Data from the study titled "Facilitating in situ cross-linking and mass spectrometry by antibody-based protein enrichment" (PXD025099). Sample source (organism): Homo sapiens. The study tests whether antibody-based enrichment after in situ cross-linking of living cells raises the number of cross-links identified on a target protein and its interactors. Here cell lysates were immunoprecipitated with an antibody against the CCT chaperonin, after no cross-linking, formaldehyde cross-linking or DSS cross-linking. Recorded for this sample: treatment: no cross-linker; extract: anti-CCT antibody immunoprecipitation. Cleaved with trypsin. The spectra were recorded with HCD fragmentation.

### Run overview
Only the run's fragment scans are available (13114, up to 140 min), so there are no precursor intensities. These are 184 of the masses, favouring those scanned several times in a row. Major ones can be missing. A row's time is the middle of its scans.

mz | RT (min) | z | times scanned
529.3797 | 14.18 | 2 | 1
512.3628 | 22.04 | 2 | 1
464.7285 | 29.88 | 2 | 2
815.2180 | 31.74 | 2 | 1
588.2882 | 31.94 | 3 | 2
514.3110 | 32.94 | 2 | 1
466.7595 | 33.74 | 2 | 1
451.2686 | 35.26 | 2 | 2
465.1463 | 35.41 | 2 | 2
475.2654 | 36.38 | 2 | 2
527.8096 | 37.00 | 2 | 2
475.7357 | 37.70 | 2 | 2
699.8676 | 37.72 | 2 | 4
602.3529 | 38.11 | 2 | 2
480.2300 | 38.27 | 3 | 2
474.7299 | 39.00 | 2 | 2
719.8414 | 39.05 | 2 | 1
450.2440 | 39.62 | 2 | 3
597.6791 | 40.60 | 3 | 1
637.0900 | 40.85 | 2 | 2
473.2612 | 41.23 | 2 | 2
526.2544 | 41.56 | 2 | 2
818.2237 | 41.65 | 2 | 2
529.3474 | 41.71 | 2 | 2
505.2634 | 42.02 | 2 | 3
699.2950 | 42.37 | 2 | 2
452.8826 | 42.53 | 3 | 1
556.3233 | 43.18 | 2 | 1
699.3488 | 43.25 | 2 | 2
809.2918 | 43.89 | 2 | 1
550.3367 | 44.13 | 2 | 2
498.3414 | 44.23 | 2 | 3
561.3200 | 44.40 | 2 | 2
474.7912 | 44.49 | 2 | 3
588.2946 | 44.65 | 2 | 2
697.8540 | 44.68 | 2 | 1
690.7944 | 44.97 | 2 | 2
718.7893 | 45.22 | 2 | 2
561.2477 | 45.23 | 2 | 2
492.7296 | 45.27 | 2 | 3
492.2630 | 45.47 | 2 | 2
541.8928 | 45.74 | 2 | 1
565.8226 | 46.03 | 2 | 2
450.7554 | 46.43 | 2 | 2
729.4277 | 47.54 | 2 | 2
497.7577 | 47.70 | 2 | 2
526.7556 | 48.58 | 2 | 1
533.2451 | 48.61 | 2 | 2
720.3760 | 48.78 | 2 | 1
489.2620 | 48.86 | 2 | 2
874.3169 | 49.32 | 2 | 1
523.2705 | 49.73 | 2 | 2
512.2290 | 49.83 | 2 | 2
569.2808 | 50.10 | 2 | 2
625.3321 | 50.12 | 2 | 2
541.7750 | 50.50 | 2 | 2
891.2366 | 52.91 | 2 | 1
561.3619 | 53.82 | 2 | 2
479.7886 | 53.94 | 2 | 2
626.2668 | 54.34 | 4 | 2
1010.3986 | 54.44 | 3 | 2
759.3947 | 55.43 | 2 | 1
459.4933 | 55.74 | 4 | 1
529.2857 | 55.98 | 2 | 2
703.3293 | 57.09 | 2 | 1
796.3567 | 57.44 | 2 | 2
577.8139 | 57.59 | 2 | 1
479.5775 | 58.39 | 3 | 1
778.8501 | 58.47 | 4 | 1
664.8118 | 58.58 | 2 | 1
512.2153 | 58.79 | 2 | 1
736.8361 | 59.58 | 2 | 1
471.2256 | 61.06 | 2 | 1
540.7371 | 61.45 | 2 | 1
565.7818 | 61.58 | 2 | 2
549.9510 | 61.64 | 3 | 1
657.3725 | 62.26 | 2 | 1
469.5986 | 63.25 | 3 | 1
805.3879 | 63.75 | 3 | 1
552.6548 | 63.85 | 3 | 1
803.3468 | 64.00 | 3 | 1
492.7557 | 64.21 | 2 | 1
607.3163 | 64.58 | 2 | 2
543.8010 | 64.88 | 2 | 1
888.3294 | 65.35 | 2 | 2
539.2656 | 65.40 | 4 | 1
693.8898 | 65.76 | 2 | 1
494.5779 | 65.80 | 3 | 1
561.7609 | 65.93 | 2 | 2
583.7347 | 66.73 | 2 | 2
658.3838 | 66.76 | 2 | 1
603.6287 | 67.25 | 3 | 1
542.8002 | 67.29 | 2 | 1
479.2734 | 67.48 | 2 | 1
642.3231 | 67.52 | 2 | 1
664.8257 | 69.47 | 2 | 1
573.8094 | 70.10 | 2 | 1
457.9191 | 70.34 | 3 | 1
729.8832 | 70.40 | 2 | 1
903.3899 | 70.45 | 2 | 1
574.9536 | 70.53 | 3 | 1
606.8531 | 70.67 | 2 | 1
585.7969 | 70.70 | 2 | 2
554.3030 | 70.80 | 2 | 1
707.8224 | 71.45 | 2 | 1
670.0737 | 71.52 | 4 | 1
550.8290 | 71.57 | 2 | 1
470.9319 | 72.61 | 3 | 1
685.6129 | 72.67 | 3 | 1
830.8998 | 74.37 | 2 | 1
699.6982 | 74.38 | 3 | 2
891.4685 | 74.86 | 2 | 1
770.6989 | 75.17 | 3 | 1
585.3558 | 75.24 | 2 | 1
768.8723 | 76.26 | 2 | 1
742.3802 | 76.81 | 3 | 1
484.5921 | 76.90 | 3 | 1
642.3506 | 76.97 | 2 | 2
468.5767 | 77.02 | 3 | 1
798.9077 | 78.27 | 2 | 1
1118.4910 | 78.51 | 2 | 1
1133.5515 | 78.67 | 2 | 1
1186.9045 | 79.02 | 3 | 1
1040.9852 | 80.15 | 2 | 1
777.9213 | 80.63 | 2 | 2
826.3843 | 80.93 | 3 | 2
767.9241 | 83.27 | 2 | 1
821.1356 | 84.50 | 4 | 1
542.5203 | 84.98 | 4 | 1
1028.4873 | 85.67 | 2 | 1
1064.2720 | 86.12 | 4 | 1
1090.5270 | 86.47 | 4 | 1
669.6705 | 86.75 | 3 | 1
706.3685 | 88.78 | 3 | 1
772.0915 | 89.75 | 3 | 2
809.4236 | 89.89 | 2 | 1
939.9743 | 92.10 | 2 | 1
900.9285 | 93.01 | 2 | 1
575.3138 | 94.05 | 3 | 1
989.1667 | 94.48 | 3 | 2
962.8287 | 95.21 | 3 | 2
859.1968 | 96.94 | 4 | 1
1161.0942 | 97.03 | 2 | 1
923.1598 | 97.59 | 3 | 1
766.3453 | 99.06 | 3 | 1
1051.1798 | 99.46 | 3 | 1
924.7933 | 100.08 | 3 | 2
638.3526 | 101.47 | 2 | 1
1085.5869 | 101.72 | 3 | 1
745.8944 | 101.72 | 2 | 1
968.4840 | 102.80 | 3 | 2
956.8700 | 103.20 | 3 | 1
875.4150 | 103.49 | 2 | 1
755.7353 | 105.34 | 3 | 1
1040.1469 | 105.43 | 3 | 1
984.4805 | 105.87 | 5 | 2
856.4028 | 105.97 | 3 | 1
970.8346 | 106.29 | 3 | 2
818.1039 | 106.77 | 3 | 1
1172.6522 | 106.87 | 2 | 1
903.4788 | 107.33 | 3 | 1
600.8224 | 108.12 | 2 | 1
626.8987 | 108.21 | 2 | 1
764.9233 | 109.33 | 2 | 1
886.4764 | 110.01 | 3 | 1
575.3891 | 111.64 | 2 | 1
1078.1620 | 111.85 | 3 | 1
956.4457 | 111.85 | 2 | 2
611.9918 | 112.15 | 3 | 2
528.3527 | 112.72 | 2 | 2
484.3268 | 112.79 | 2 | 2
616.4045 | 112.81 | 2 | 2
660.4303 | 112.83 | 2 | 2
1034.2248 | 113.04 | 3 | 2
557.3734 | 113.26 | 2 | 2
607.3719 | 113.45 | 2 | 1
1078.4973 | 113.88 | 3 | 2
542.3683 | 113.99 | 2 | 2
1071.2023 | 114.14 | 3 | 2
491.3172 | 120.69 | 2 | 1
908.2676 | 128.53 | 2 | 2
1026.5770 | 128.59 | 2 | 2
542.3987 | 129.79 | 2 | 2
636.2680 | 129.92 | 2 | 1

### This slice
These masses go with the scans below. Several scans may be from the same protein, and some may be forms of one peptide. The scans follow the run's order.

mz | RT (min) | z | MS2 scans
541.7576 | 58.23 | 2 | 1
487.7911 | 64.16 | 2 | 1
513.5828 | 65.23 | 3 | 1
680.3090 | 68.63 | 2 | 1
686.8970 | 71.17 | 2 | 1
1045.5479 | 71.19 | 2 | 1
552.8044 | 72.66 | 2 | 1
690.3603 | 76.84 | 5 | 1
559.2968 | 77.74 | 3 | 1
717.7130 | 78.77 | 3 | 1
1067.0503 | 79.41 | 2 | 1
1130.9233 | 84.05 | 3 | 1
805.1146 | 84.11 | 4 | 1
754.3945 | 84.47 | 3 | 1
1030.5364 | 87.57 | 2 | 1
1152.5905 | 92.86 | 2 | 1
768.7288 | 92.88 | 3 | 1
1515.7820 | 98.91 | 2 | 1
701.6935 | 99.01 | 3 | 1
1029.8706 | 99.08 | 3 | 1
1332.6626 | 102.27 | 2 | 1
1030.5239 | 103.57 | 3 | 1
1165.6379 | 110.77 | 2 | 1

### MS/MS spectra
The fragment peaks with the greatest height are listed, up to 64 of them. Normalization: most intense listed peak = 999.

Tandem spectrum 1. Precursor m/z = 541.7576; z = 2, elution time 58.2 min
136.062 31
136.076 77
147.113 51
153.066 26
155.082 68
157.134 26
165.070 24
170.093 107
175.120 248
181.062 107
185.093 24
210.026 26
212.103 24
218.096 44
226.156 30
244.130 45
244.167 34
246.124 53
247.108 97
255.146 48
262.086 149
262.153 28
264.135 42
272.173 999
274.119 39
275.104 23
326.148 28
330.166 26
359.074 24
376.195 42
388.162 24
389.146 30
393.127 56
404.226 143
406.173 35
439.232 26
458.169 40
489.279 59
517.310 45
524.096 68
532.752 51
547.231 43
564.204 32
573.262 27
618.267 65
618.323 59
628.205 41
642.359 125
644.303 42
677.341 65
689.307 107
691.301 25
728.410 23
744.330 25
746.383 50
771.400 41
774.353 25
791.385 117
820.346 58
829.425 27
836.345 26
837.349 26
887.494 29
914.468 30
Match: QYNC[+57.0215]LTQR, 99%
Source protein: Probable U3 small nucleolar RNA-associated protein 11 (UTP11, Q9Y3A2)
Marked peaks:
y_1 +R	175.12
y_3 +TQ	404.23
y_4 +L	517.31
y_5 +C[+57.0215]	677.34
y_6 +N	791.39
b_3 +QYN	406.17
y_5-18^2	330.17
y_6-17	774.35
b_2-18	274.12
b_2-17	275.10
b_3-18	388.16
b_3-17	389.15
a_2	264.14
precursor-18^2	532.75
imm(Y)	136.08
Further peaks fit a co-eluting peptide: NM[+15.9949]MAAC[+57.0215]DPR/2 at m/z 541.22, with b_2 262.09, y_2 272.17, b_3 393.13, y_4 547.23, y_5 618.27, y_6 689.31, y_7 820.35

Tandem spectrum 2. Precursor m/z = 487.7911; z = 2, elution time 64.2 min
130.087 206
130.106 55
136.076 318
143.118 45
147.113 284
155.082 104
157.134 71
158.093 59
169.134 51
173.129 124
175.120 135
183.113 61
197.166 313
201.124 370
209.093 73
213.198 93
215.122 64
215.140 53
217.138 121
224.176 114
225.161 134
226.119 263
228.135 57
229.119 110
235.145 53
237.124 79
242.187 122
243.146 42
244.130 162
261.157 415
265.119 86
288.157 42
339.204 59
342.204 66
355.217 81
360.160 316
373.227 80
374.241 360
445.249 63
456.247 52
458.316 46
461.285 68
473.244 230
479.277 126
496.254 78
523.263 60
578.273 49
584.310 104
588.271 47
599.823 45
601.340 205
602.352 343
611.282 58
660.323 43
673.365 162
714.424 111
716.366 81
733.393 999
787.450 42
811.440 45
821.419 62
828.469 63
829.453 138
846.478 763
Match: KLMLDLNK, 99%
Source protein: Trifunctional enzyme subunit beta, mitochondrial (HADHB, P55084)
Marked peaks:
y_1 +K	147.11
y_2 +N	261.16
y_3 +L	374.24
y_5 +LD	602.35
y_6 +M	733.39
y_7 +L	846.48
b_2 +KL	242.19
b_3 +M	373.23
b_5 +LD	601.34
b_6 +L	714.42
b_7 +N	828.47
y_1-17	130.09
y_2-18	243.15
y_2-17	244.13
y_6-17	716.37
y_7-17	829.45
b_2-18	224.18
b_2-17	225.16
b_3-18	355.22
b_4-17^2	235.15
b_5-17	584.31
b_7-17	811.44
precursor-17^2	479.28
internal LD-28	201.12
internal LN	228.14
internal LD	229.12
internal LDL	342.20
internal MLD	360.16
internal LDLN	456.25
internal LMLD	473.24

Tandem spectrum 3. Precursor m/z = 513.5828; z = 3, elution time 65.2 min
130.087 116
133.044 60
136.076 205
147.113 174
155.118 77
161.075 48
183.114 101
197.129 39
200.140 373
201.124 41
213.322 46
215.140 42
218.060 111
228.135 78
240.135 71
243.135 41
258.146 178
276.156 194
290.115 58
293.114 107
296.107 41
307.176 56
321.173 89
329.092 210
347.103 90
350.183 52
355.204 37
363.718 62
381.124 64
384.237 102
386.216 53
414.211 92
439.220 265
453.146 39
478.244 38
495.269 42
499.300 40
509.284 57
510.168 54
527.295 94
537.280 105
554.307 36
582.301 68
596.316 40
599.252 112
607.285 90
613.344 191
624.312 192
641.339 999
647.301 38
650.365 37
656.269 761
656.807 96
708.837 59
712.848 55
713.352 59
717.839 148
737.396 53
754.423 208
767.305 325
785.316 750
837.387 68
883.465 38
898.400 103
Match: NLRQELEGC[+57.0215]YEK, 99%
Source protein: Angiomotin (AMOT, Q4VCS5)
Marked peaks:
y_1 +K	147.11
y_2 +E	276.16
y_3 +Y	439.22
y_4 +C[+57.0215]	599.25
y_5 +G	656.27
y_6 +E	785.32
y_7 +L	898.40
y_11^2	712.85
b_2 +NL	228.14
b_3 +R	384.24
b_5 +QE	641.34
b_5^2	321.17
b_6 +L	754.42
b_7 +E	883.47
y_1-17	130.09
y_2-18	258.15
y_6-18	767.31
y_10-18^2	647.30
b_4-17	495.27
b_5-17	624.31
b_6-17	737.40
a_2	200.14
a_5	613.34
internal EL-28	215.14
internal GC[+57.0215]	218.06
internal EL	243.14
internal YE	293.11
internal EGC[+57.0215]-18	329.09
internal EGC[+57.0215]	347.10
internal GC[+57.0215]Y	381.12
internal RQE	414.21
internal C[+57.0215]YE	453.15
internal EGC[+57.0215]Y	510.17
internal LRQE	527.30
imm(C(cam))	133.04
imm(Y)	136.08
y_11^2 M+1	713.35

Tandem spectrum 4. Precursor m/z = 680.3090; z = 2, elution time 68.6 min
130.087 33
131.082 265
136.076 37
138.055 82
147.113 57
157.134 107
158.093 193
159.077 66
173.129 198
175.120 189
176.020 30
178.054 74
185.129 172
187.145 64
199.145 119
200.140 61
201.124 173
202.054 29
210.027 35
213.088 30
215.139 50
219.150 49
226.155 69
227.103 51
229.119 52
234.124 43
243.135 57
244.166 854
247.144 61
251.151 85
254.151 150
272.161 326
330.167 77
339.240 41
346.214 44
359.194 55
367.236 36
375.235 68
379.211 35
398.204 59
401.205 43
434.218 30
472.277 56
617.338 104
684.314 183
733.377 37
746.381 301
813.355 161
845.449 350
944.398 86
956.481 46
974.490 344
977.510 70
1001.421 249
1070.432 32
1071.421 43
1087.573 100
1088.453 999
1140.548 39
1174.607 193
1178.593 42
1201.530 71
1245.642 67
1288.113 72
Match: [+57.0215]-TLSGMESYC[+57.0215]VR, 75%
Source protein: T-complex protein 1 subunit delta (CCT4, P50991), if the peptide is right
Marked peaks:
y_1 +R	175.12
y_3 +C[+57.0215]V	434.22
y_5 +SY	684.31
y_6 +E	813.36
y_7 +M	944.40
y_8 +G	1001.42
y_9 +S	1088.45
y_10 +L	1201.53
b_1 +[+57.0215]-T	159.08
b_2 +L	272.16
b_3 +S	359.19
y_1-17	158.09
y_9-18	1070.43
y_9-17	1071.42
b_2-18	254.15
b_4-18	398.20
a_1	131.08
a_2	244.17
internal LS-28	173.13
internal LS	201.12
imm(Y)	136.08

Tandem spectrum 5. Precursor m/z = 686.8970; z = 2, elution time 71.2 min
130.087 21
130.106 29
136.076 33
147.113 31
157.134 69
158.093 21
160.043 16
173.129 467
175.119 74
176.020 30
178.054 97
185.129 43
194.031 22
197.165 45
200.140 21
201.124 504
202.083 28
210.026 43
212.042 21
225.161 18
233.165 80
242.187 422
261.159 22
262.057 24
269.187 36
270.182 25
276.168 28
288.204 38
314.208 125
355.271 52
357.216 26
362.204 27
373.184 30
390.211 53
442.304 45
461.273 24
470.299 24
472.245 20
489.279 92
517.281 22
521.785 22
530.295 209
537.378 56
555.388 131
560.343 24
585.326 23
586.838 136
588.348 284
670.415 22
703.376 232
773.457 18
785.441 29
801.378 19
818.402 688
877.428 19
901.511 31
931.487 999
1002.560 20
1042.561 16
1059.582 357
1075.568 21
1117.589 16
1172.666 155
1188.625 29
Match: SILKIDDVVNTR, 99%
Source protein: T-complex protein 1 subunit delta (CCT4, P50991)
Marked peaks:
y_1 +R	175.12
y_2 +T	276.17
y_3 +N	390.21
y_4 +V	489.28
y_5 +V	588.35
y_6 +D	703.38
y_7 +D	818.40
y_8 +I	931.49
y_9 +K	1059.58
y_9^2	530.30
y_10 +L	1172.67
y_10^2	586.84
b_2 +SI	201.12
b_3 +L	314.21
b_4 +K	442.30
b_5 +I	555.39
b_6 +D	670.42
b_7 +D	785.44
y_1-17	158.09
y_3-17	373.18
y_7-17	801.38
y_9-17	1042.56
y_9-17^2	521.79
b_5-18	537.38
a_2	173.13
internal LK	242.19
internal ILK	355.27
internal KID	357.22
internal LKID	470.30
internal KIDD	472.25

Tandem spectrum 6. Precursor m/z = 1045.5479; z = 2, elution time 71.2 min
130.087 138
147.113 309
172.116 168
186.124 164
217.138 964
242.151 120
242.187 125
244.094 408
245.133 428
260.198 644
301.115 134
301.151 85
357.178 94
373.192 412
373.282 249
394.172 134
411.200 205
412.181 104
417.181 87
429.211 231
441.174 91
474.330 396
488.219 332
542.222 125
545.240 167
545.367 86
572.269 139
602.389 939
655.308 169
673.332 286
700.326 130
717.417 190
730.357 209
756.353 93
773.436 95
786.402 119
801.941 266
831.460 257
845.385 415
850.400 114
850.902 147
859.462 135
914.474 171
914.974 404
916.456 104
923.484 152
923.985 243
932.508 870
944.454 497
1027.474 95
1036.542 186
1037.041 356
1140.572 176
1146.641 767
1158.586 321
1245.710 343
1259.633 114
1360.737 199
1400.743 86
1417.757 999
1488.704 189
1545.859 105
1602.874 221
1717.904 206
Match: MIQDGKGDVTITNDGATILK, 99%
Source protein: T-complex protein 1 subunit delta (CCT4, P50991)
Marked peaks:
y_1 +K	147.11
y_2 +L	260.20
y_3 +I	373.28
y_4 +T	474.33
y_5 +A	545.37
y_6 +G	602.39
y_7 +D	717.42
y_8 +N	831.46
y_9 +T	932.51
y_11 +TI	1146.64
y_12 +V	1245.71
y_13 +D	1360.74
y_14 +G	1417.76
y_15 +K	1545.86
y_15^2	773.44
y_16 +G	1602.87
y_16^2	801.94
y_17 +D	1717.90
y_17^2	859.46
y_18^2 +Q	923.48
b_2 +MI	245.13
b_3 +Q	373.19
b_4 +D	488.22
b_5 +G	545.24
b_6 +K	673.33
b_7 +G	730.36
b_8 +D	845.39
b_9 +V	944.45
b_11 +TI	1158.59
b_12 +T	1259.63
b_14 +ND	1488.70
y_1-17	130.09
y_2-18	242.19
y_14-17	1400.74
y_18-18^2	914.47
y_18-17^2	914.97
b_11-18	1140.57
b_17-18^2	850.40
b_17-17^2	850.90
a_2	217.14
a_9	916.46
precursor-18^2	1036.54
precursor-17^2	1037.04
internal GK	186.12
internal IQ	242.15
internal QD	244.09
internal QDG	301.12
internal DGK	301.15
internal IQD	357.18
internal QDGK	429.21
y_18^2 M+1	923.99

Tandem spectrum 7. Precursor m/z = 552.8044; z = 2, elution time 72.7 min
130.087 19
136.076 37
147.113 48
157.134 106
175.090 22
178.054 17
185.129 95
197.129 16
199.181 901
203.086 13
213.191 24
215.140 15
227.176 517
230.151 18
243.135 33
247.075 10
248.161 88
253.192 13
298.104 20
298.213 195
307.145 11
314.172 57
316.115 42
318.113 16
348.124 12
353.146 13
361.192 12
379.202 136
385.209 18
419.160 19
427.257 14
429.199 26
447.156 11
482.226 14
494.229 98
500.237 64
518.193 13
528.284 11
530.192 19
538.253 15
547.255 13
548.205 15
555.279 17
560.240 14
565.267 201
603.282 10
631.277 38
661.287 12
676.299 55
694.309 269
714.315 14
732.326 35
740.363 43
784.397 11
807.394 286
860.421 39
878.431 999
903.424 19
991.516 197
Match: ILALEADMTK, 99%
Source protein: Angiomotin (AMOT, Q4VCS5) (or a close relative)
Marked peaks:
y_1 +K	147.11
y_2 +T	248.16
y_3 +M	379.20
y_4 +D	494.23
y_5 +A	565.27
y_6 +E	694.31
y_7 +L	807.39
y_8 +A	878.43
y_9 +L	991.52
b_2 +IL	227.18
b_3 +A	298.21
y_1-17	130.09
y_2-18	230.15
y_3-18	361.19
y_5-18	547.26
y_6-18	676.30
y_8-18	860.42
a_2	199.18
internal LA-28	157.13
internal LA	185.13
internal LE-28	215.14
internal LE	243.14
internal DM	247.08
internal EAD-18	298.10
internal ALE	314.17
internal EAD	316.12
internal ADM	318.11
internal DMT	348.12
internal ALEA	385.21
internal ADMT	419.16
internal LALE	427.26
internal LEAD	429.20
internal EADM	447.16

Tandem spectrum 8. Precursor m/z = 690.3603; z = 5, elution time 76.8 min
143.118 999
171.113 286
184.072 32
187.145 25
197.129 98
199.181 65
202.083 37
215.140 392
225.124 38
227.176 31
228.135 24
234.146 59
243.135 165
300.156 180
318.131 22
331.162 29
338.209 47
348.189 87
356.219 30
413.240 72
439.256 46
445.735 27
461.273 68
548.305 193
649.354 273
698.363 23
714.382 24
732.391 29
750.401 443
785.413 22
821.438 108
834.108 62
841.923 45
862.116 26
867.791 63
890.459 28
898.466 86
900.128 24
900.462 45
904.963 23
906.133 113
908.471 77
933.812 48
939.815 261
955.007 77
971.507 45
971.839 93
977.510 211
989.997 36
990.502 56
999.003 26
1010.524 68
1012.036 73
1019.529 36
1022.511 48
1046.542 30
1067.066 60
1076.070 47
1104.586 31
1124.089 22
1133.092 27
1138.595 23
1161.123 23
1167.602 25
Match: GIEILTDMSRPVELSDRE[+57.0215]TLLNSATTSLNSK, 10%; or GIEILTDMSRPVE[+57.0215]LSDRETLLNSATTSLNSK, 10%; or GIEILTD[+57.0215]MSRPVELSDRETLLNSATTSLNSK, 5%; or GIEILTDMSRPVELSD[+57.0215]RETLLNSATTSLNSK, 5%
Positional isomers that this scan does not fully resolve.
Source protein: T-complex protein 1 subunit delta (CCT4, P50991), if the peptide is right
Marked peaks (first sequence):
y_2 +SK	234.15
y_3 +N	348.19
y_4 +L	461.27
y_5 +S	548.31
y_6 +T	649.35
y_7 +T	750.40
y_8 +A	821.44
y_9 +S	908.47
y_10 +N	1022.51
b_2 +GI	171.11
b_3 +E	300.16
b_4 +I	413.24
b_24^3	900.13
b_25^3 +T	933.81
y_3-17	331.16
y_7-18	732.39
y_9-18	890.46
y_9-18^2	445.74
a_2	143.12
internal NS-18	184.07
internal LT-28	187.15
internal PV	197.13
internal IL-28	199.18
internal NS	202.08
internal LT	215.14
internal IE-18	225.12
internal IL	227.18
internal LN	228.14
internal IE	243.14
internal IEI-18	338.21
internal IEI	356.22
internal PVEL	439.26
b_24^3 M+1	900.46

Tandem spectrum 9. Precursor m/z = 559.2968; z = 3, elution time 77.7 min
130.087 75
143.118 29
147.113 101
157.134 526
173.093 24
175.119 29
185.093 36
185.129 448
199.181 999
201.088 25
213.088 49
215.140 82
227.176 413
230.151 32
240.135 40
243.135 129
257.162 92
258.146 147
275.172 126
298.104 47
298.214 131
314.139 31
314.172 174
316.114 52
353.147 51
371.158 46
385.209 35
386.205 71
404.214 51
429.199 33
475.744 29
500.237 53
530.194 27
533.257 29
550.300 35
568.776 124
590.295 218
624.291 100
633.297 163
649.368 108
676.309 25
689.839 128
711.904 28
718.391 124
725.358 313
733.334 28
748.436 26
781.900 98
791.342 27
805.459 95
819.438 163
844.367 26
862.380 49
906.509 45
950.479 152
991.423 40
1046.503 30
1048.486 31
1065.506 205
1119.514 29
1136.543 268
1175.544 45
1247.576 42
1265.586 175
Relative to scan 7, the neutral mass is about 571.27 Da heavier. Shared peaks include scan 7's b_2, b_3 and y_1. Moved by the same mass: scan 7's y_2 to 819.44 (y_6 here), y_3 to 950.48 (y_7 here), y_4 to 1065.51 (y_8 here), y_5 to 1136.54 (y_9 here), y_6 to 1265.59 (y_10 here).
Match: ILALEADMTKWEQK, 99%
Source protein: Angiomotin (AMOT, Q4VCS5) (or a close relative)
Marked peaks:
y_1 +K	147.11
y_2 +Q	275.17
y_3 +E	404.21
y_4 +W	590.30
y_5 +K	718.39
y_6 +T	819.44
y_7 +M	950.48
y_7^2	475.74
y_8 +D	1065.51
y_8^2	533.26
y_9 +A	1136.54
y_9^2	568.78
y_10 +E	1265.59
y_10^2	633.30
y_11^2 +L	689.84
y_12^2 +A	725.36
y_13^2 +L	781.90
b_2 +IL	227.18
b_3 +A	298.21
y_1-17	130.09
y_2-18	257.16
y_2-17	258.15
y_3-18	386.21
y_8-17	1048.49
y_9-17	1119.51
y_10-18	1247.58
y_10-18^2	624.29
a_2	199.18
internal LA-28	157.13
internal EA-28	173.09
internal LA	185.13
internal EA	201.09
internal LE-28	215.14
internal TK	230.15
internal LE	243.14
internal EAD-18	298.10
internal ALE	314.17
internal EAD	316.11
internal ALEA	385.21
internal LEAD	429.20

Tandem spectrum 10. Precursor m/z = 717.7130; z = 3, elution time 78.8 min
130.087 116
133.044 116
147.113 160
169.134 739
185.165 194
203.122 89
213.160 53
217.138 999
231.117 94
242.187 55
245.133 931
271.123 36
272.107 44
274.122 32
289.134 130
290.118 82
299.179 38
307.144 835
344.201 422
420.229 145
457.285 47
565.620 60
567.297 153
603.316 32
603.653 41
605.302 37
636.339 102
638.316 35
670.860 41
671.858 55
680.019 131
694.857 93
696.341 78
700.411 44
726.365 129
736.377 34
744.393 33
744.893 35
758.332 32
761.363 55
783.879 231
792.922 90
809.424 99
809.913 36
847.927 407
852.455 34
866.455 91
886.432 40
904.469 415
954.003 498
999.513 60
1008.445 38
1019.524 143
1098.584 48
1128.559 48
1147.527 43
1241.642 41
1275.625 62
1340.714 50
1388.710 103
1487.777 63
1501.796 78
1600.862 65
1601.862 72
Match: IMVIKDIEREDIEFIC[+57.0215]K, 99%
Source protein: T-complex protein 1 subunit delta (CCT4, P50991)
Marked peaks:
y_1 +K	147.11
y_2 +C[+57.0215]	307.14
y_3 +I	420.23
y_4 +F	567.30
y_5 +E	696.34
y_6 +I	809.42
y_9^2 +RED	605.30
y_11^2 +IE	726.37
y_12^2 +D	783.88
y_13^2 +K	847.93
y_14^2 +I	904.47
y_14^3	603.32
y_15^2 +V	954.00
y_15^3	636.34
y_16^2 +M	1019.52
y_16^3	680.02
b_2 +IM	245.13
b_3 +V	344.20
b_4 +I	457.29
b_6 +KD	700.41
b_11^2	671.86
b_13^2 +IE	792.92
b_14^2 +F	866.46
y_1-17	130.09
y_2-18	289.13
y_2-17	290.12
a_2	217.14
internal VI-28	185.17
internal MV-28	203.12
internal VI	213.16
internal MV	231.12
internal IK	242.19
internal IC[+57.0215]	274.12
imm(C(cam))	133.04
y_14^3 M+1	603.65

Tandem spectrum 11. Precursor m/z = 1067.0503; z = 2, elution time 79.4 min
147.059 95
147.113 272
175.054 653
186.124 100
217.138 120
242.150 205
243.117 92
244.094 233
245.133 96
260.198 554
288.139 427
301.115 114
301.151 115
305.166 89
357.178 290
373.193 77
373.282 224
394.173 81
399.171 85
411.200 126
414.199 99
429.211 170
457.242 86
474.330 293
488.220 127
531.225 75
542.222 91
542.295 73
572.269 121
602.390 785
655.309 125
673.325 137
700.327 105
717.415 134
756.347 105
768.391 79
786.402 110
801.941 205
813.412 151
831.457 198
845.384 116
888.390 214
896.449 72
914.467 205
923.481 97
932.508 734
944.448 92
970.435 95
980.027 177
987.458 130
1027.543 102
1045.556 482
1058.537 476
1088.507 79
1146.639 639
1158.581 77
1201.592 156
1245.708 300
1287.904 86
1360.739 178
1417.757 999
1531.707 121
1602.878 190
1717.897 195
Compared with scan 6, this peptide measures about 43.00 Da heavier. Recurring here: that scan's y_11, y_12, y_13, y_14, y_16, y_16^2, y_17 and y_18^2. Moved by the same mass: that scan's b_2 to 288.14, b_4 to 531.23, b_8 to 888.39, b_9 to 987.46, b_11 to 1201.59.
Match: [+43.0058]-MIQDGKGDVTITNDGATILK, 90%
Source protein: T-complex protein 1 subunit delta (CCT4, P50991)
Marked peaks:
y_1 +K	147.11
y_2 +L	260.20
y_3 +I	373.28
y_4 +T	474.33
y_6 +GA	602.39
y_7 +D	717.42
y_8 +N	831.46
y_9 +T	932.51
y_11 +TI	1146.64
y_12 +V	1245.71
y_13 +D	1360.74
y_14 +G	1417.76
y_16 +GK	1602.88
y_16^2	801.94
y_17 +D	1717.90
y_18^2 +Q	923.48
y_19^2 +I	980.03
b_1 +[+43.0058]-M	175.05
b_2 +I	288.14
b_4 +QD	531.23
b_8	888.39
b_9 +V	987.46
b_10 +T	1088.51
b_11 +I	1201.59
b_14 +TND	1531.71
b_3-17	399.17
b_9-17	970.44
b_13-17^2	700.33
a_1	147.06
precursor-17^2	1058.54
internal GK	186.12
internal IQ	242.15
internal QD	244.09
internal QDG	301.12
internal DGK	301.15
internal IQD	357.18
internal IQDG	414.20
internal QDGK	429.21

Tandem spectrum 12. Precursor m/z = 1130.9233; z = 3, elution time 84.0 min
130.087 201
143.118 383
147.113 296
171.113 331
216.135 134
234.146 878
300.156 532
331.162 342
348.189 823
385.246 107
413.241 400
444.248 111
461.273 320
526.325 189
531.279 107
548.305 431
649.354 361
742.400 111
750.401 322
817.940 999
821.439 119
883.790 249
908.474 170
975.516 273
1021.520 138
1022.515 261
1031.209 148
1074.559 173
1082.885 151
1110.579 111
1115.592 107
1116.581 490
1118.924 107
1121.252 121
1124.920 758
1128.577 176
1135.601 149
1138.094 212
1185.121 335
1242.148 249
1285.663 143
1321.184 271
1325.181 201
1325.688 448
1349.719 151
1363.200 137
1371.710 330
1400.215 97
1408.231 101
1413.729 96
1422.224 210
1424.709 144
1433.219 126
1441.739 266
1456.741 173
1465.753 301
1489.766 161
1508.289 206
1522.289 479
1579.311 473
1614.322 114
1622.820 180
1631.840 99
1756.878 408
Match: GIEILTDMSRPVELSDRETLLNSATTSLNSK, 98%
Source protein: T-complex protein 1 subunit delta (CCT4, P50991)
Marked peaks:
y_1 +K	147.11
y_2 +S	234.15
y_3 +N	348.19
y_4 +L	461.27
y_5 +S	548.31
y_6 +T	649.35
y_7 +T	750.40
y_8 +A	821.44
y_9 +S	908.47
y_10 +N	1022.52
y_11 +L	1135.60
y_13 +TL	1349.72
y_15^2 +RE	817.94
y_18^2 +LSD	975.52
y_21^2 +PVE	1138.09
y_24^2 +MSR	1325.18
y_26^2 +TD	1433.22
y_27^2 +L	1489.77
y_28^3 +I	1031.21
b_2 +GI	171.11
b_3 +E	300.16
b_4 +I	413.24
b_5 +L	526.33
b_7 +TD	742.40
b_10 +MSR	1116.58
b_13 +PVE	1441.74
b_16 +LSD	1756.88
b_18^2 +RE	1021.52
b_20^2 +TL	1128.58
b_21^2 +L	1185.12
b_22^2 +N	1242.15
b_23^2 +S	1285.66
b_24^2 +A	1321.18
b_25^2 +T	1371.71
b_26^2 +T	1422.22
b_27^2 +S	1465.75
b_28^2 +L	1522.29
b_29^2 +N	1579.31
b_30^2 +S	1622.82
y_1-17	130.09
y_2-18	216.14
y_3-17	331.16
y_4-17	444.25
y_5-17	531.28
b_13-17	1424.71
b_25-17^2	1363.20
b_26-17^2	1413.73
b_27-18^2	1456.74
b_30-17^2	1614.32
a_2	143.12
a_4	385.25
precursor-18^3	1124.92
y_24^2 M+1	1325.69

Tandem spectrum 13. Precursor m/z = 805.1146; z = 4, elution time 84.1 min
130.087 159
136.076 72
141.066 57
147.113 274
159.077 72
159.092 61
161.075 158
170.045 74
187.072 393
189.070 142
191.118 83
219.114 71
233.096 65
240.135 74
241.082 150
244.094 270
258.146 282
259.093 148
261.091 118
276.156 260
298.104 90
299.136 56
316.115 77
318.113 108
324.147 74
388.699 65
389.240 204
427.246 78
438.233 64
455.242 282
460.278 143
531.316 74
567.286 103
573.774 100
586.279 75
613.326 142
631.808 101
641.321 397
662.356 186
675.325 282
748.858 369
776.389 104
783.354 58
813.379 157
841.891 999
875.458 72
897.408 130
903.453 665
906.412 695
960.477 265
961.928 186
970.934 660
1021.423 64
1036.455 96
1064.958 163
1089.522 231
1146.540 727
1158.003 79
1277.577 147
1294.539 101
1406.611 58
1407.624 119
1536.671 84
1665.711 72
Match: AFVHWYVGEGMEEGEFSEAREDMAALEK, 99%
Source protein: Tubulin alpha-1B chain (TUBA1B, P68363) (or a close relative)
Marked peaks:
y_1 +K	147.11
y_2 +E	276.16
y_3 +L	389.24
y_4 +A	460.28
y_5 +A	531.32
y_6 +M	662.36
y_10^2	567.29
y_11^2 +E	631.81
y_12^2 +S	675.33
y_13^2 +F	748.86
y_14^2 +E	813.38
y_15^2 +G	841.89
y_17^2 +EE	970.93
y_18^2 +M	1036.46
y_19^2 +G	1064.96
y_21^2 +GE	1158.00
b_2 +AF	219.11
b_4 +VH	455.24
b_5 +W	641.32
b_7 +YV	903.45
b_8 +G	960.48
b_9 +E	1089.52
b_10 +G	1146.54
b_10^2	573.77
b_11 +M	1277.58
y_1-17	130.09
y_2-18	258.15
y_16-18^2	897.41
y_17-18^2	961.93
a_2	191.12
a_4	427.25
a_5	613.33
a_7	875.46
internal GE-28	159.08
internal GM-28	161.08
internal GE	187.07
internal GM	189.07
internal ME-28	233.10
internal EE-18	241.08
internal GEG	244.09
internal EE	259.09
internal ME	261.09
internal EEG-18	298.10
internal EEG	316.12
internal EGM	318.11
internal HW	324.15
internal VHWY	586.28
imm(Y)	136.08
imm(W)	159.09

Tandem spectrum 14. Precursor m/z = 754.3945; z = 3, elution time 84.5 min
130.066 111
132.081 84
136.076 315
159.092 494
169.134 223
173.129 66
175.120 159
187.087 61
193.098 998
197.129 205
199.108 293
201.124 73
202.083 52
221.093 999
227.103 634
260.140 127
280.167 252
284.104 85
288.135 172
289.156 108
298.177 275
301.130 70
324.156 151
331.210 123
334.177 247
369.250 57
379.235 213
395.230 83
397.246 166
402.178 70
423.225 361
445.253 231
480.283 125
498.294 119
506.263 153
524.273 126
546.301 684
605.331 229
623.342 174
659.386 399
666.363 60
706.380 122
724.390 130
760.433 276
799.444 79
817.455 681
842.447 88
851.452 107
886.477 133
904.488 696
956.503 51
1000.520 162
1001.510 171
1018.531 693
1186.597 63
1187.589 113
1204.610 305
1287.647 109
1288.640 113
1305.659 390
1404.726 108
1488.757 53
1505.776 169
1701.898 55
Match: GYLPEPVTVTWNSGTLTNGVR, 99%
Marked peaks:
y_1 +R	175.12
y_3 +GV	331.21
y_4 +N	445.25
y_5 +T	546.30
y_6 +L	659.39
y_7 +T	760.43
y_8 +G	817.46
y_9 +S	904.49
y_10 +N	1018.53
y_11 +W	1204.61
y_12 +T	1305.66
y_13 +V	1404.73
y_14 +T	1505.78
y_16 +PV	1701.90
y_16^2	851.45
b_2 +GY	221.09
b_3 +L	334.18
b_9	956.50
y_8-18	799.44
y_9-18	886.48
y_10-18	1000.52
y_10-17	1001.51
y_11-18	1186.60
y_11-17	1187.59
y_12-18	1287.65
y_12-17	1288.64
y_14-17	1488.76
y_16-18^2	842.45
a_2	193.10
internal PV-28	169.13
internal VT-28	173.13
internal PV	197.13
internal PE-28	199.11
internal VT	201.12
internal NS	202.08
internal PE	227.10
internal TW-28	260.14
internal PVT-18	280.17
internal TW	288.14
internal PVT	298.18
internal WN	301.13
internal PEP	324.16
internal PVTV	397.25
internal TWN	402.18
internal PEPV	423.23
internal PVTVT	498.29
internal PEPVT	524.27
internal PEPVTV	623.34
imm(Y)	136.08
imm(W)	159.09

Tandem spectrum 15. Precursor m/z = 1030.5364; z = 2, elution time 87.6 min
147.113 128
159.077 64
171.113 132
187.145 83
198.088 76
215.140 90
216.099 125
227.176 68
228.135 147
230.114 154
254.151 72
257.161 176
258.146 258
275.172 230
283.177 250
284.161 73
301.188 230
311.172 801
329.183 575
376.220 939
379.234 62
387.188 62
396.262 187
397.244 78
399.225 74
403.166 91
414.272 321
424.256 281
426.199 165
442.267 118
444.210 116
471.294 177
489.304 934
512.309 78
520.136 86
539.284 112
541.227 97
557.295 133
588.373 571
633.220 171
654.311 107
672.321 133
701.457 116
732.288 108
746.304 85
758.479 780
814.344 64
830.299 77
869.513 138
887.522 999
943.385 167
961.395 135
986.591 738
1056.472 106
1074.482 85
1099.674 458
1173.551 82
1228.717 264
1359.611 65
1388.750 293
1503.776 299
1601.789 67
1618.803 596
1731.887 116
Match: LGGTIDDC[+57.0215]ELVEGLVLTQK, 99%
Source protein: T-complex protein 1 subunit delta (CCT4, P50991)
Marked peaks:
y_1 +K	147.11
y_2 +Q	275.17
y_3 +T	376.22
y_4 +L	489.30
y_5 +V	588.37
y_6 +L	701.46
y_7 +G	758.48
y_8 +E	887.52
y_9 +V	986.59
y_10 +L	1099.67
y_11 +E	1228.72
y_12 +C[+57.0215]	1388.75
y_13 +D	1503.78
y_14 +D	1618.80
y_15 +I	1731.89
b_2 +LG	171.11
b_3 +G	228.14
b_4 +T	329.18
b_5 +I	442.27
b_6 +D	557.30
b_7 +D	672.32
b_9 +C[+57.0215]E	961.40
b_10 +L	1074.48
b_11 +V	1173.55
b_13 +EG	1359.61
y_2-18	257.16
y_2-17	258.15
y_4-18	471.29
y_8-18	869.51
y_14-17	1601.79
b_4-18	311.17
b_5-18	424.26
b_6-18	539.28
b_7-18	654.31
b_8-18	814.34
b_9-18	943.39
b_10-18	1056.47
a_4	301.19
a_5	414.27
internal GT	159.08
internal TI-28	187.15
internal GGT-18	198.09
internal TI	215.14
internal GGT	216.10
internal TQ	230.11
internal GTID	387.19
internal LVEG	399.23
internal C[+57.0215]EL	403.17
internal DDC[+57.0215]E	520.14

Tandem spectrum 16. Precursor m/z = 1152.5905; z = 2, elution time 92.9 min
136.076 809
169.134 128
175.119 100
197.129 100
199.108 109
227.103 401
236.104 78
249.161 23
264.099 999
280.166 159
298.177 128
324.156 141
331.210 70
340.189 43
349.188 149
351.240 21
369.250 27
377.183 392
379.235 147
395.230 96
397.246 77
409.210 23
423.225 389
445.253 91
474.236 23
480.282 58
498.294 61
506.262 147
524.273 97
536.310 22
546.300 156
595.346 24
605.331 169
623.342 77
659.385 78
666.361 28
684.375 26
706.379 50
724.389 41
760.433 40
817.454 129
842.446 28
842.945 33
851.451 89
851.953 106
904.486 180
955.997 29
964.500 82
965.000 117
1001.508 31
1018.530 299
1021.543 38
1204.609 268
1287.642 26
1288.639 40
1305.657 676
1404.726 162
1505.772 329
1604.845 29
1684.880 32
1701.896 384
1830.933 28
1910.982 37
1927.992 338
Compared with scan 14, this peptide measures about 43.00 Da heavier. Recurring here: scan 14's y_9, y_10, y_11, y_12, y_13, y_14, y_16 and y_16^2. Moved by the same mass: that scan's b_2 to 264.10, b_3 to 377.18.
Match: [+43.0058]-GYLPEPVTVTWNSGTLTNGVR, 85%
Marked peaks:
y_1 +R	175.12
y_3 +GV	331.21
y_4 +N	445.25
y_5 +T	546.30
y_6 +L	659.39
y_7 +T	760.43
y_8 +G	817.45
y_9 +S	904.49
y_10 +N	1018.53
y_11 +W	1204.61
y_12 +T	1305.66
y_13 +V	1404.73
y_14 +T	1505.77
y_15 +V	1604.85
y_16 +P	1701.90
y_16^2	851.45
y_17 +E	1830.93
y_18 +P	1927.99
y_18^2	964.50
b_2 +[+43.0058]-GY	264.10
b_3 +L	377.18
b_4 +P	474.24
y_10-17	1001.51
y_12-18	1287.64
y_12-17	1288.64
y_16-17	1684.88
y_16-18^2	842.45
y_16-17^2	842.95
a_2	236.10
a_3	349.19
internal PV-28	169.13
internal PV	197.13
internal PE-28	199.11
internal PE	227.10
internal PVT-18	280.17
internal PVT	298.18
internal PEP	324.16
internal LPE	340.19
internal PVTV	397.25
internal PEPV	423.23
internal PVTVT	498.29
internal PEPVT	524.27
internal PEPVTV	623.34
internal PVTVTW	684.38
imm(Y)	136.08
y_16^2 M+1	851.95
y_18^2 M+1	965.00

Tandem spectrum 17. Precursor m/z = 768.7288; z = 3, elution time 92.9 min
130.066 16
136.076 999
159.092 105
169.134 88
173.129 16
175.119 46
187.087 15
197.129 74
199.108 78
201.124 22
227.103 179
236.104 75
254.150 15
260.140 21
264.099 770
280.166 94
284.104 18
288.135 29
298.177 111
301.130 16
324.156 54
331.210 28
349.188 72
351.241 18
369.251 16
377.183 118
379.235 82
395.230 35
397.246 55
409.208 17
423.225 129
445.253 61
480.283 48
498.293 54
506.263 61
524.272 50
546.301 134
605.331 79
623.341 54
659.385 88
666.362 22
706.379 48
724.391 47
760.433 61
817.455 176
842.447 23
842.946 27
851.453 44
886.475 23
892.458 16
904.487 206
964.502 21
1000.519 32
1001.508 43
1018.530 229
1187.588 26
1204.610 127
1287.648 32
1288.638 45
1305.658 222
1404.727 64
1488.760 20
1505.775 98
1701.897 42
The same neutral mass as scan 16, at another charge and at about the same time. The peaks in common include that scan's y_10, y_11, y_12, y_13, y_14, y_16, y_16^2 and y_18^2.
Match: [+43.0058]-GYLPEPVTVTWNSGTLTNGVR, 85%
Marked peaks:
y_1 +R	175.12
y_3 +GV	331.21
y_4 +N	445.25
y_5 +T	546.30
y_6 +L	659.39
y_7 +T	760.43
y_8 +G	817.46
y_9 +S	904.49
y_10 +N	1018.53
y_11 +W	1204.61
y_12 +T	1305.66
y_13 +V	1404.73
y_14 +T	1505.78
y_16 +PV	1701.90
y_16^2	851.45
y_18^2 +PE	964.50
b_2 +[+43.0058]-GY	264.10
b_3 +L	377.18
y_9-18	886.48
y_10-18	1000.52
y_10-17	1001.51
y_11-17	1187.59
y_12-18	1287.65
y_12-17	1288.64
y_14-17	1488.76
y_16-18^2	842.45
y_16-17^2	842.95
a_2	236.10
a_3	349.19
internal PV-28	169.13
internal VT-28	173.13
internal PV	197.13
internal PE-28	199.11
internal VT	201.12
internal PE	227.10
internal TW-28	260.14
internal PVT-18	280.17
internal TW	288.14
internal PVT	298.18
internal WN	301.13
internal PEP	324.16
internal PVTV	397.25
internal PEPV	423.23
internal PVTVT	498.29
internal PEPVT	524.27
internal PEPVTV	623.34
imm(Y)	136.08
imm(W)	159.09

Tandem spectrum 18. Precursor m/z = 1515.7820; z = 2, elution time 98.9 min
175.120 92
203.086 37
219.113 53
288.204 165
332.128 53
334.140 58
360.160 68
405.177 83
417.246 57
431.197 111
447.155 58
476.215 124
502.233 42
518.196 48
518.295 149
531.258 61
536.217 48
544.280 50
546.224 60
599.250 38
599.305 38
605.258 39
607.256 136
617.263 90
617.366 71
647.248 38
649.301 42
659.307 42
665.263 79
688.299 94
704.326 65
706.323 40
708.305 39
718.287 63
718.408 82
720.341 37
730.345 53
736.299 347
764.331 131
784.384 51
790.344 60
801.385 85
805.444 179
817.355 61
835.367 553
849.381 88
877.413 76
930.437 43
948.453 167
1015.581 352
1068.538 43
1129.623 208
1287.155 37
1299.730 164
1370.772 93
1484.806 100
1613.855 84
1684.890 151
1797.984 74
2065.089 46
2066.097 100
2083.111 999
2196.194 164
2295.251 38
Match: AFADAMEVIPSTLAENAGLNPISTVTELR, 99%
Source protein: T-complex protein 1 subunit delta (CCT4, P50991)
Marked peaks:
y_1 +R	175.12
y_2 +L	288.20
y_3 +E	417.25
y_4 +T	518.30
y_5 +V	617.37
y_6 +T	718.41
y_7 +S	805.44
y_9 +PI	1015.58
y_10 +N	1129.62
y_12 +GL	1299.73
y_13 +A	1370.77
y_14 +N	1484.81
y_15 +E	1613.86
y_16 +A	1684.89
y_17 +L	1797.98
y_20 +PST	2083.11
y_21 +I	2196.19
y_22 +V	2295.25
b_2 +AF	219.11
b_4 +AD	405.18
b_5 +A	476.22
b_6 +M	607.26
b_7 +E	736.30
b_8 +V	835.37
b_9 +I	948.45
y_20-18	2065.09
y_20-17	2066.10
b_7-18	718.29
b_8-18	817.36
b_9-18	930.44
a_7	708.31
internal AM	203.09
internal AME	332.13
internal FAD	334.14
internal MEV	360.16
internal AMEV	431.20
internal DAME	447.16
internal PSTLAE	599.31

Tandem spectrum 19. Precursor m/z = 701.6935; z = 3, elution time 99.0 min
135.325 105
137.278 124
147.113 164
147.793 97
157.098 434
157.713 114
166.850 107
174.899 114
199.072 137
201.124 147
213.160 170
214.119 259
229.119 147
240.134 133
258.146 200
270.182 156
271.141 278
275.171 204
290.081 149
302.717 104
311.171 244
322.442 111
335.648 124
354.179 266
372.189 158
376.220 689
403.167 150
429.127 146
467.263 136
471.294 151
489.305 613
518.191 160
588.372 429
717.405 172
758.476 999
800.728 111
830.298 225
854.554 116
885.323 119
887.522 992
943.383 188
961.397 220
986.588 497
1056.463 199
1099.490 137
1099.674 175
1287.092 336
Compared with scan 15, the neutral mass is about 43.00 Da heavier. The peaks in common include scan 15's y_2, y_3, y_4, y_5, y_7, y_8, y_9 and y_10. Shifted by that mass: scan 15's b_2 to 214.12, b_3 to 271.14, b_4 to 372.19.
Match: [+43.0058]-LGGTIDDC[+57.0215]ELVEGLVLTQK, 90%
Source protein: T-complex protein 1 subunit delta (CCT4, P50991)
Marked peaks:
y_1 +K	147.11
y_2 +Q	275.17
y_3 +T	376.22
y_4 +L	489.31
y_5 +V	588.37
y_7 +GL	758.48
y_8 +E	887.52
y_9 +V	986.59
y_10 +L	1099.67
b_1 +[+43.0058]-L	157.10
b_2 +G	214.12
b_3 +G	271.14
b_4 +T	372.19
y_2-17	258.15
y_4-18	471.29
b_4-18	354.18
b_5-18	467.26
internal ID-28	201.12
internal LV	213.16
internal ID	229.12
internal GLV	270.18
internal C[+57.0215]E	290.08
internal C[+57.0215]EL	403.17
internal DC[+57.0215]EL	518.19

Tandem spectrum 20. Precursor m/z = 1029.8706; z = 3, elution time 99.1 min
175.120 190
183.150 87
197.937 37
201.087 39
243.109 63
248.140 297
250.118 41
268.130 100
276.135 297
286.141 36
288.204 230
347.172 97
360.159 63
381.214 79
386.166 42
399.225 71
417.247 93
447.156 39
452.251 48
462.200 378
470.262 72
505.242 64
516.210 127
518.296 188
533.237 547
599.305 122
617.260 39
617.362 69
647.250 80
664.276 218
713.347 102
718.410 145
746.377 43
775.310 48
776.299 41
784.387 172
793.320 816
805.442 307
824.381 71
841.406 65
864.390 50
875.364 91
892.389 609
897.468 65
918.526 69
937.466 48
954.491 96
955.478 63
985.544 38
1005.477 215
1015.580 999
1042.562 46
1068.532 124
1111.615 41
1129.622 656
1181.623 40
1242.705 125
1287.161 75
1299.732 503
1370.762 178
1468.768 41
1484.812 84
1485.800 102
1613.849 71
Match: [+57.0215]-AFADAMEVIPSTLAENAGLNPISTVTELR, 40%
Source protein: T-complex protein 1 subunit delta (CCT4, P50991), if the peptide is right
Marked peaks:
y_1 +R	175.12
y_2 +L	288.20
y_3 +E	417.25
y_4 +T	518.30
y_5 +V	617.36
y_6 +T	718.41
y_7 +S	805.44
y_8 +I	918.53
y_9 +P	1015.58
y_10 +N	1129.62
y_11 +L	1242.71
y_12 +G	1299.73
y_13 +A	1370.76
y_14 +N	1484.81
y_15 +E	1613.85
b_2 +[+57.0215]-AF	276.14
b_3 +A	347.17
b_4 +D	462.20
b_5 +A	533.24
b_6 +M	664.28
b_7 +E	793.32
b_8 +V	892.39
b_9 +I	1005.48
y_10-18	1111.62
b_7-18	775.31
a_2	248.14
a_5	505.24
a_8	864.39
internal AE	201.09
internal NAG	243.11
internal PST-18	268.13
internal PST	286.14
internal MEV	360.16
internal AENA	386.17
internal IPST	399.23
internal DAME	447.16
internal PSTLA	470.26
internal PSTLAE	599.31

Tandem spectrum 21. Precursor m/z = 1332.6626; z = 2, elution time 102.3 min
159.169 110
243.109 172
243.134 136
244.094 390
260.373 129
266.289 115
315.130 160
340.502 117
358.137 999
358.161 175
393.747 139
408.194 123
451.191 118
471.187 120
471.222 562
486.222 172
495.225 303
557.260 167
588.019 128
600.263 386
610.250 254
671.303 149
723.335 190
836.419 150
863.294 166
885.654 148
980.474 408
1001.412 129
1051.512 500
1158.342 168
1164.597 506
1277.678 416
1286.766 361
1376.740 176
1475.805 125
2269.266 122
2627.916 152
Match: [+43.0058]-AQDIEAGDGTTSVVIIAGSLLDSC[+57.0215]TK, 90%
Source protein: T-complex protein 1 subunit delta (CCT4, P50991)
Marked peaks:
y_3 +C[+57.0215]TK	408.19
y_4 +S	495.23
y_5 +D	610.25
y_6 +L	723.34
y_7 +L	836.42
y_9 +GS	980.47
y_10 +A	1051.51
y_11 +I	1164.60
y_12 +I	1277.68
y_13 +V	1376.74
y_14 +V	1475.81
b_2 +[+43.0058]-AQ	243.11
b_3 +D	358.14
b_4 +I	471.22
b_5 +E	600.26
b_6 +A	671.30
b_10	1001.41
internal IE	243.13
internal QD	244.09
internal DIE	358.16
internal QDIE	486.22

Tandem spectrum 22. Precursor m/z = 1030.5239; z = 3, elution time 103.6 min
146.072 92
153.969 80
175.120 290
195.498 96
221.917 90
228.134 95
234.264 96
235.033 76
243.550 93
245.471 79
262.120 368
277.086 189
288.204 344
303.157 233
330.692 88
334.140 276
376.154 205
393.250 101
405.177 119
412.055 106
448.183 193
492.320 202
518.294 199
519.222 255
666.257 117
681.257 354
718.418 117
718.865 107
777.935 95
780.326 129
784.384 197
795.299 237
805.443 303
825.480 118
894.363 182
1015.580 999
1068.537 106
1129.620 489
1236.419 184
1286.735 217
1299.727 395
Compared with scan 18, this peptide measures about 59.00 Da heavier. Shared peaks include that scan's y_1, y_2, y_4, y_6, y_7, y_9, y_10 and y_12. Shifted by that mass: scan 18's b_6 to 666.26, b_7 to 795.30, b_8 to 894.36.
Match: [+43.0058]-AFADAM[+15.9949]EVIPSTLAENAGLNPISTVTELR, 85%
Source protein: T-complex protein 1 subunit delta (CCT4, P50991)
Marked peaks:
y_1 +R	175.12
y_2 +L	288.20
y_4 +TE	518.29
y_6 +TV	718.42
y_7 +S	805.44
y_9 +PI	1015.58
y_10 +N	1129.62
y_12 +GL	1299.73
b_2 +[+43.0058]-AF	262.12
b_4 +AD	448.18
b_5 +A	519.22
b_6 +M[+15.9949]	666.26
b_7 +E	795.30
b_8 +V	894.36
internal LN	228.13
internal M[+15.9949]E	277.09
internal FAD	334.14
internal M[+15.9949]EV	376.15
internal FADA	405.18

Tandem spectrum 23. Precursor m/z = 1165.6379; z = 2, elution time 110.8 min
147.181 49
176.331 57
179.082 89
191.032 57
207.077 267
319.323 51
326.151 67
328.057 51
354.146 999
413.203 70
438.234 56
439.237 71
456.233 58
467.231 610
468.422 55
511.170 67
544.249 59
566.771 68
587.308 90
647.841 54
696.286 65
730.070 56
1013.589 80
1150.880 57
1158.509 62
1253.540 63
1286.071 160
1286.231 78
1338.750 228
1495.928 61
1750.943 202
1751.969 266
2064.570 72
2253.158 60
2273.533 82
Match: [+43.0058]-YFILPDSLPLDTLLVDVEPK, 40%
Source protein: Small nuclear ribonucleoprotein Sm D1 (SNRPD1, P62314), if the peptide is right
Marked peaks:
y_5	587.31
y_9	1013.59
y_12 +PLD	1338.75
y_16	1750.94
b_1 +[+43.0058]-Y	207.08
b_2 +F	354.15
b_3 +I	467.23
a_1	179.08
a_2	326.15
a_3	439.24
internal LPDS	413.20

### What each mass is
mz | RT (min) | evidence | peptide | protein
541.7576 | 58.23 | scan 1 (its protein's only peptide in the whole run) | QYNC[+57.0215]LTQR | UTP11 (rests on one peptide)
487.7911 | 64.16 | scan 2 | KLMLDLNK | HADHB
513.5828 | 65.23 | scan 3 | NLRQELEGC[+57.0215]YEK | AMOT
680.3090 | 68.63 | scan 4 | [+57.0215]-TLSGMESYC[+57.0215]VR (uncertain) | CCT4, if the peptide is right
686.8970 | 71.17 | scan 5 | SILKIDDVVNTR | CCT4
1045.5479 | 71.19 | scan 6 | MIQDGKGDVTITNDGATILK | CCT4
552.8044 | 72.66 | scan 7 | ILALEADMTK | AMOT (or a close relative)
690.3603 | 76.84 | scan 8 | GIEILTDMSRPVELSDRE[+57.0215]TLLNSATTSLNSK (only a guess) | CCT4, if the peptide is right
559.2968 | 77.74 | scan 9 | ILALEADMTKWEQK | AMOT (or a close relative)
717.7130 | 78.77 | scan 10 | IMVIKDIEREDIEFIC[+57.0215]K | CCT4
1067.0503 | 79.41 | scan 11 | [+43.0058]-MIQDGKGDVTITNDGATILK | CCT4
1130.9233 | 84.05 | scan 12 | GIEILTDMSRPVELSDRETLLNSATTSLNSK | CCT4
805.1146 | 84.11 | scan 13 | AFVHWYVGEGMEEGEFSEAREDMAALEK | TUBA1B (or a close relative)
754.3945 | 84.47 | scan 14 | GYLPEPVTVTWNSGTLTNGVR | -
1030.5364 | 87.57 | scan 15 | LGGTIDDC[+57.0215]ELVEGLVLTQK | CCT4
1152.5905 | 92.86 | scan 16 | [+43.0058]-GYLPEPVTVTWNSGTLTNGVR | -
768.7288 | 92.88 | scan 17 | [+43.0058]-GYLPEPVTVTWNSGTLTNGVR | -
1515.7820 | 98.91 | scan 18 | AFADAMEVIPSTLAENAGLNPISTVTELR | CCT4
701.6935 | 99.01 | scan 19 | [+43.0058]-LGGTIDDC[+57.0215]ELVEGLVLTQK | CCT4
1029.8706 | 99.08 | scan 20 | [+57.0215]-AFADAMEVIPSTLAENAGLNPISTVTELR (only a guess) | CCT4, if the peptide is right
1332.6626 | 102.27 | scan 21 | [+43.0058]-AQDIEAGDGTTSVVIIAGSLLDSC[+57.0215]TK | CCT4
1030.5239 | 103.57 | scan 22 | [+43.0058]-AFADAM[+15.9949]EVIPSTLAENAGLNPISTVTELR | CCT4
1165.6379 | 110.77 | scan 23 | [+43.0058]-YFILPDSLPLDTLLVDVEPK (only a guess) | SNRPD1, if the peptide is right

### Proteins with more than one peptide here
- Scans 3, 7 and 9: 3 peptides of Angiomotin (AMOT, Q4VCS5). These scans cover residues 447-458 and 671-684 of its 1084 residues. 2 of the peptides could also come from a close relative.
- Scans 5, 6, 10, 11, 12, 15, 18, 19, 21 and 22: 7 peptides of T-complex protein 1 subunit delta (CCT4, P50991). These scans cover residues 60-79, 97-122, 144-174, 214-232, 322-338, 453-481 and 528-539 of its 539 residues. Scans 4, 8 and 20 may belong here too.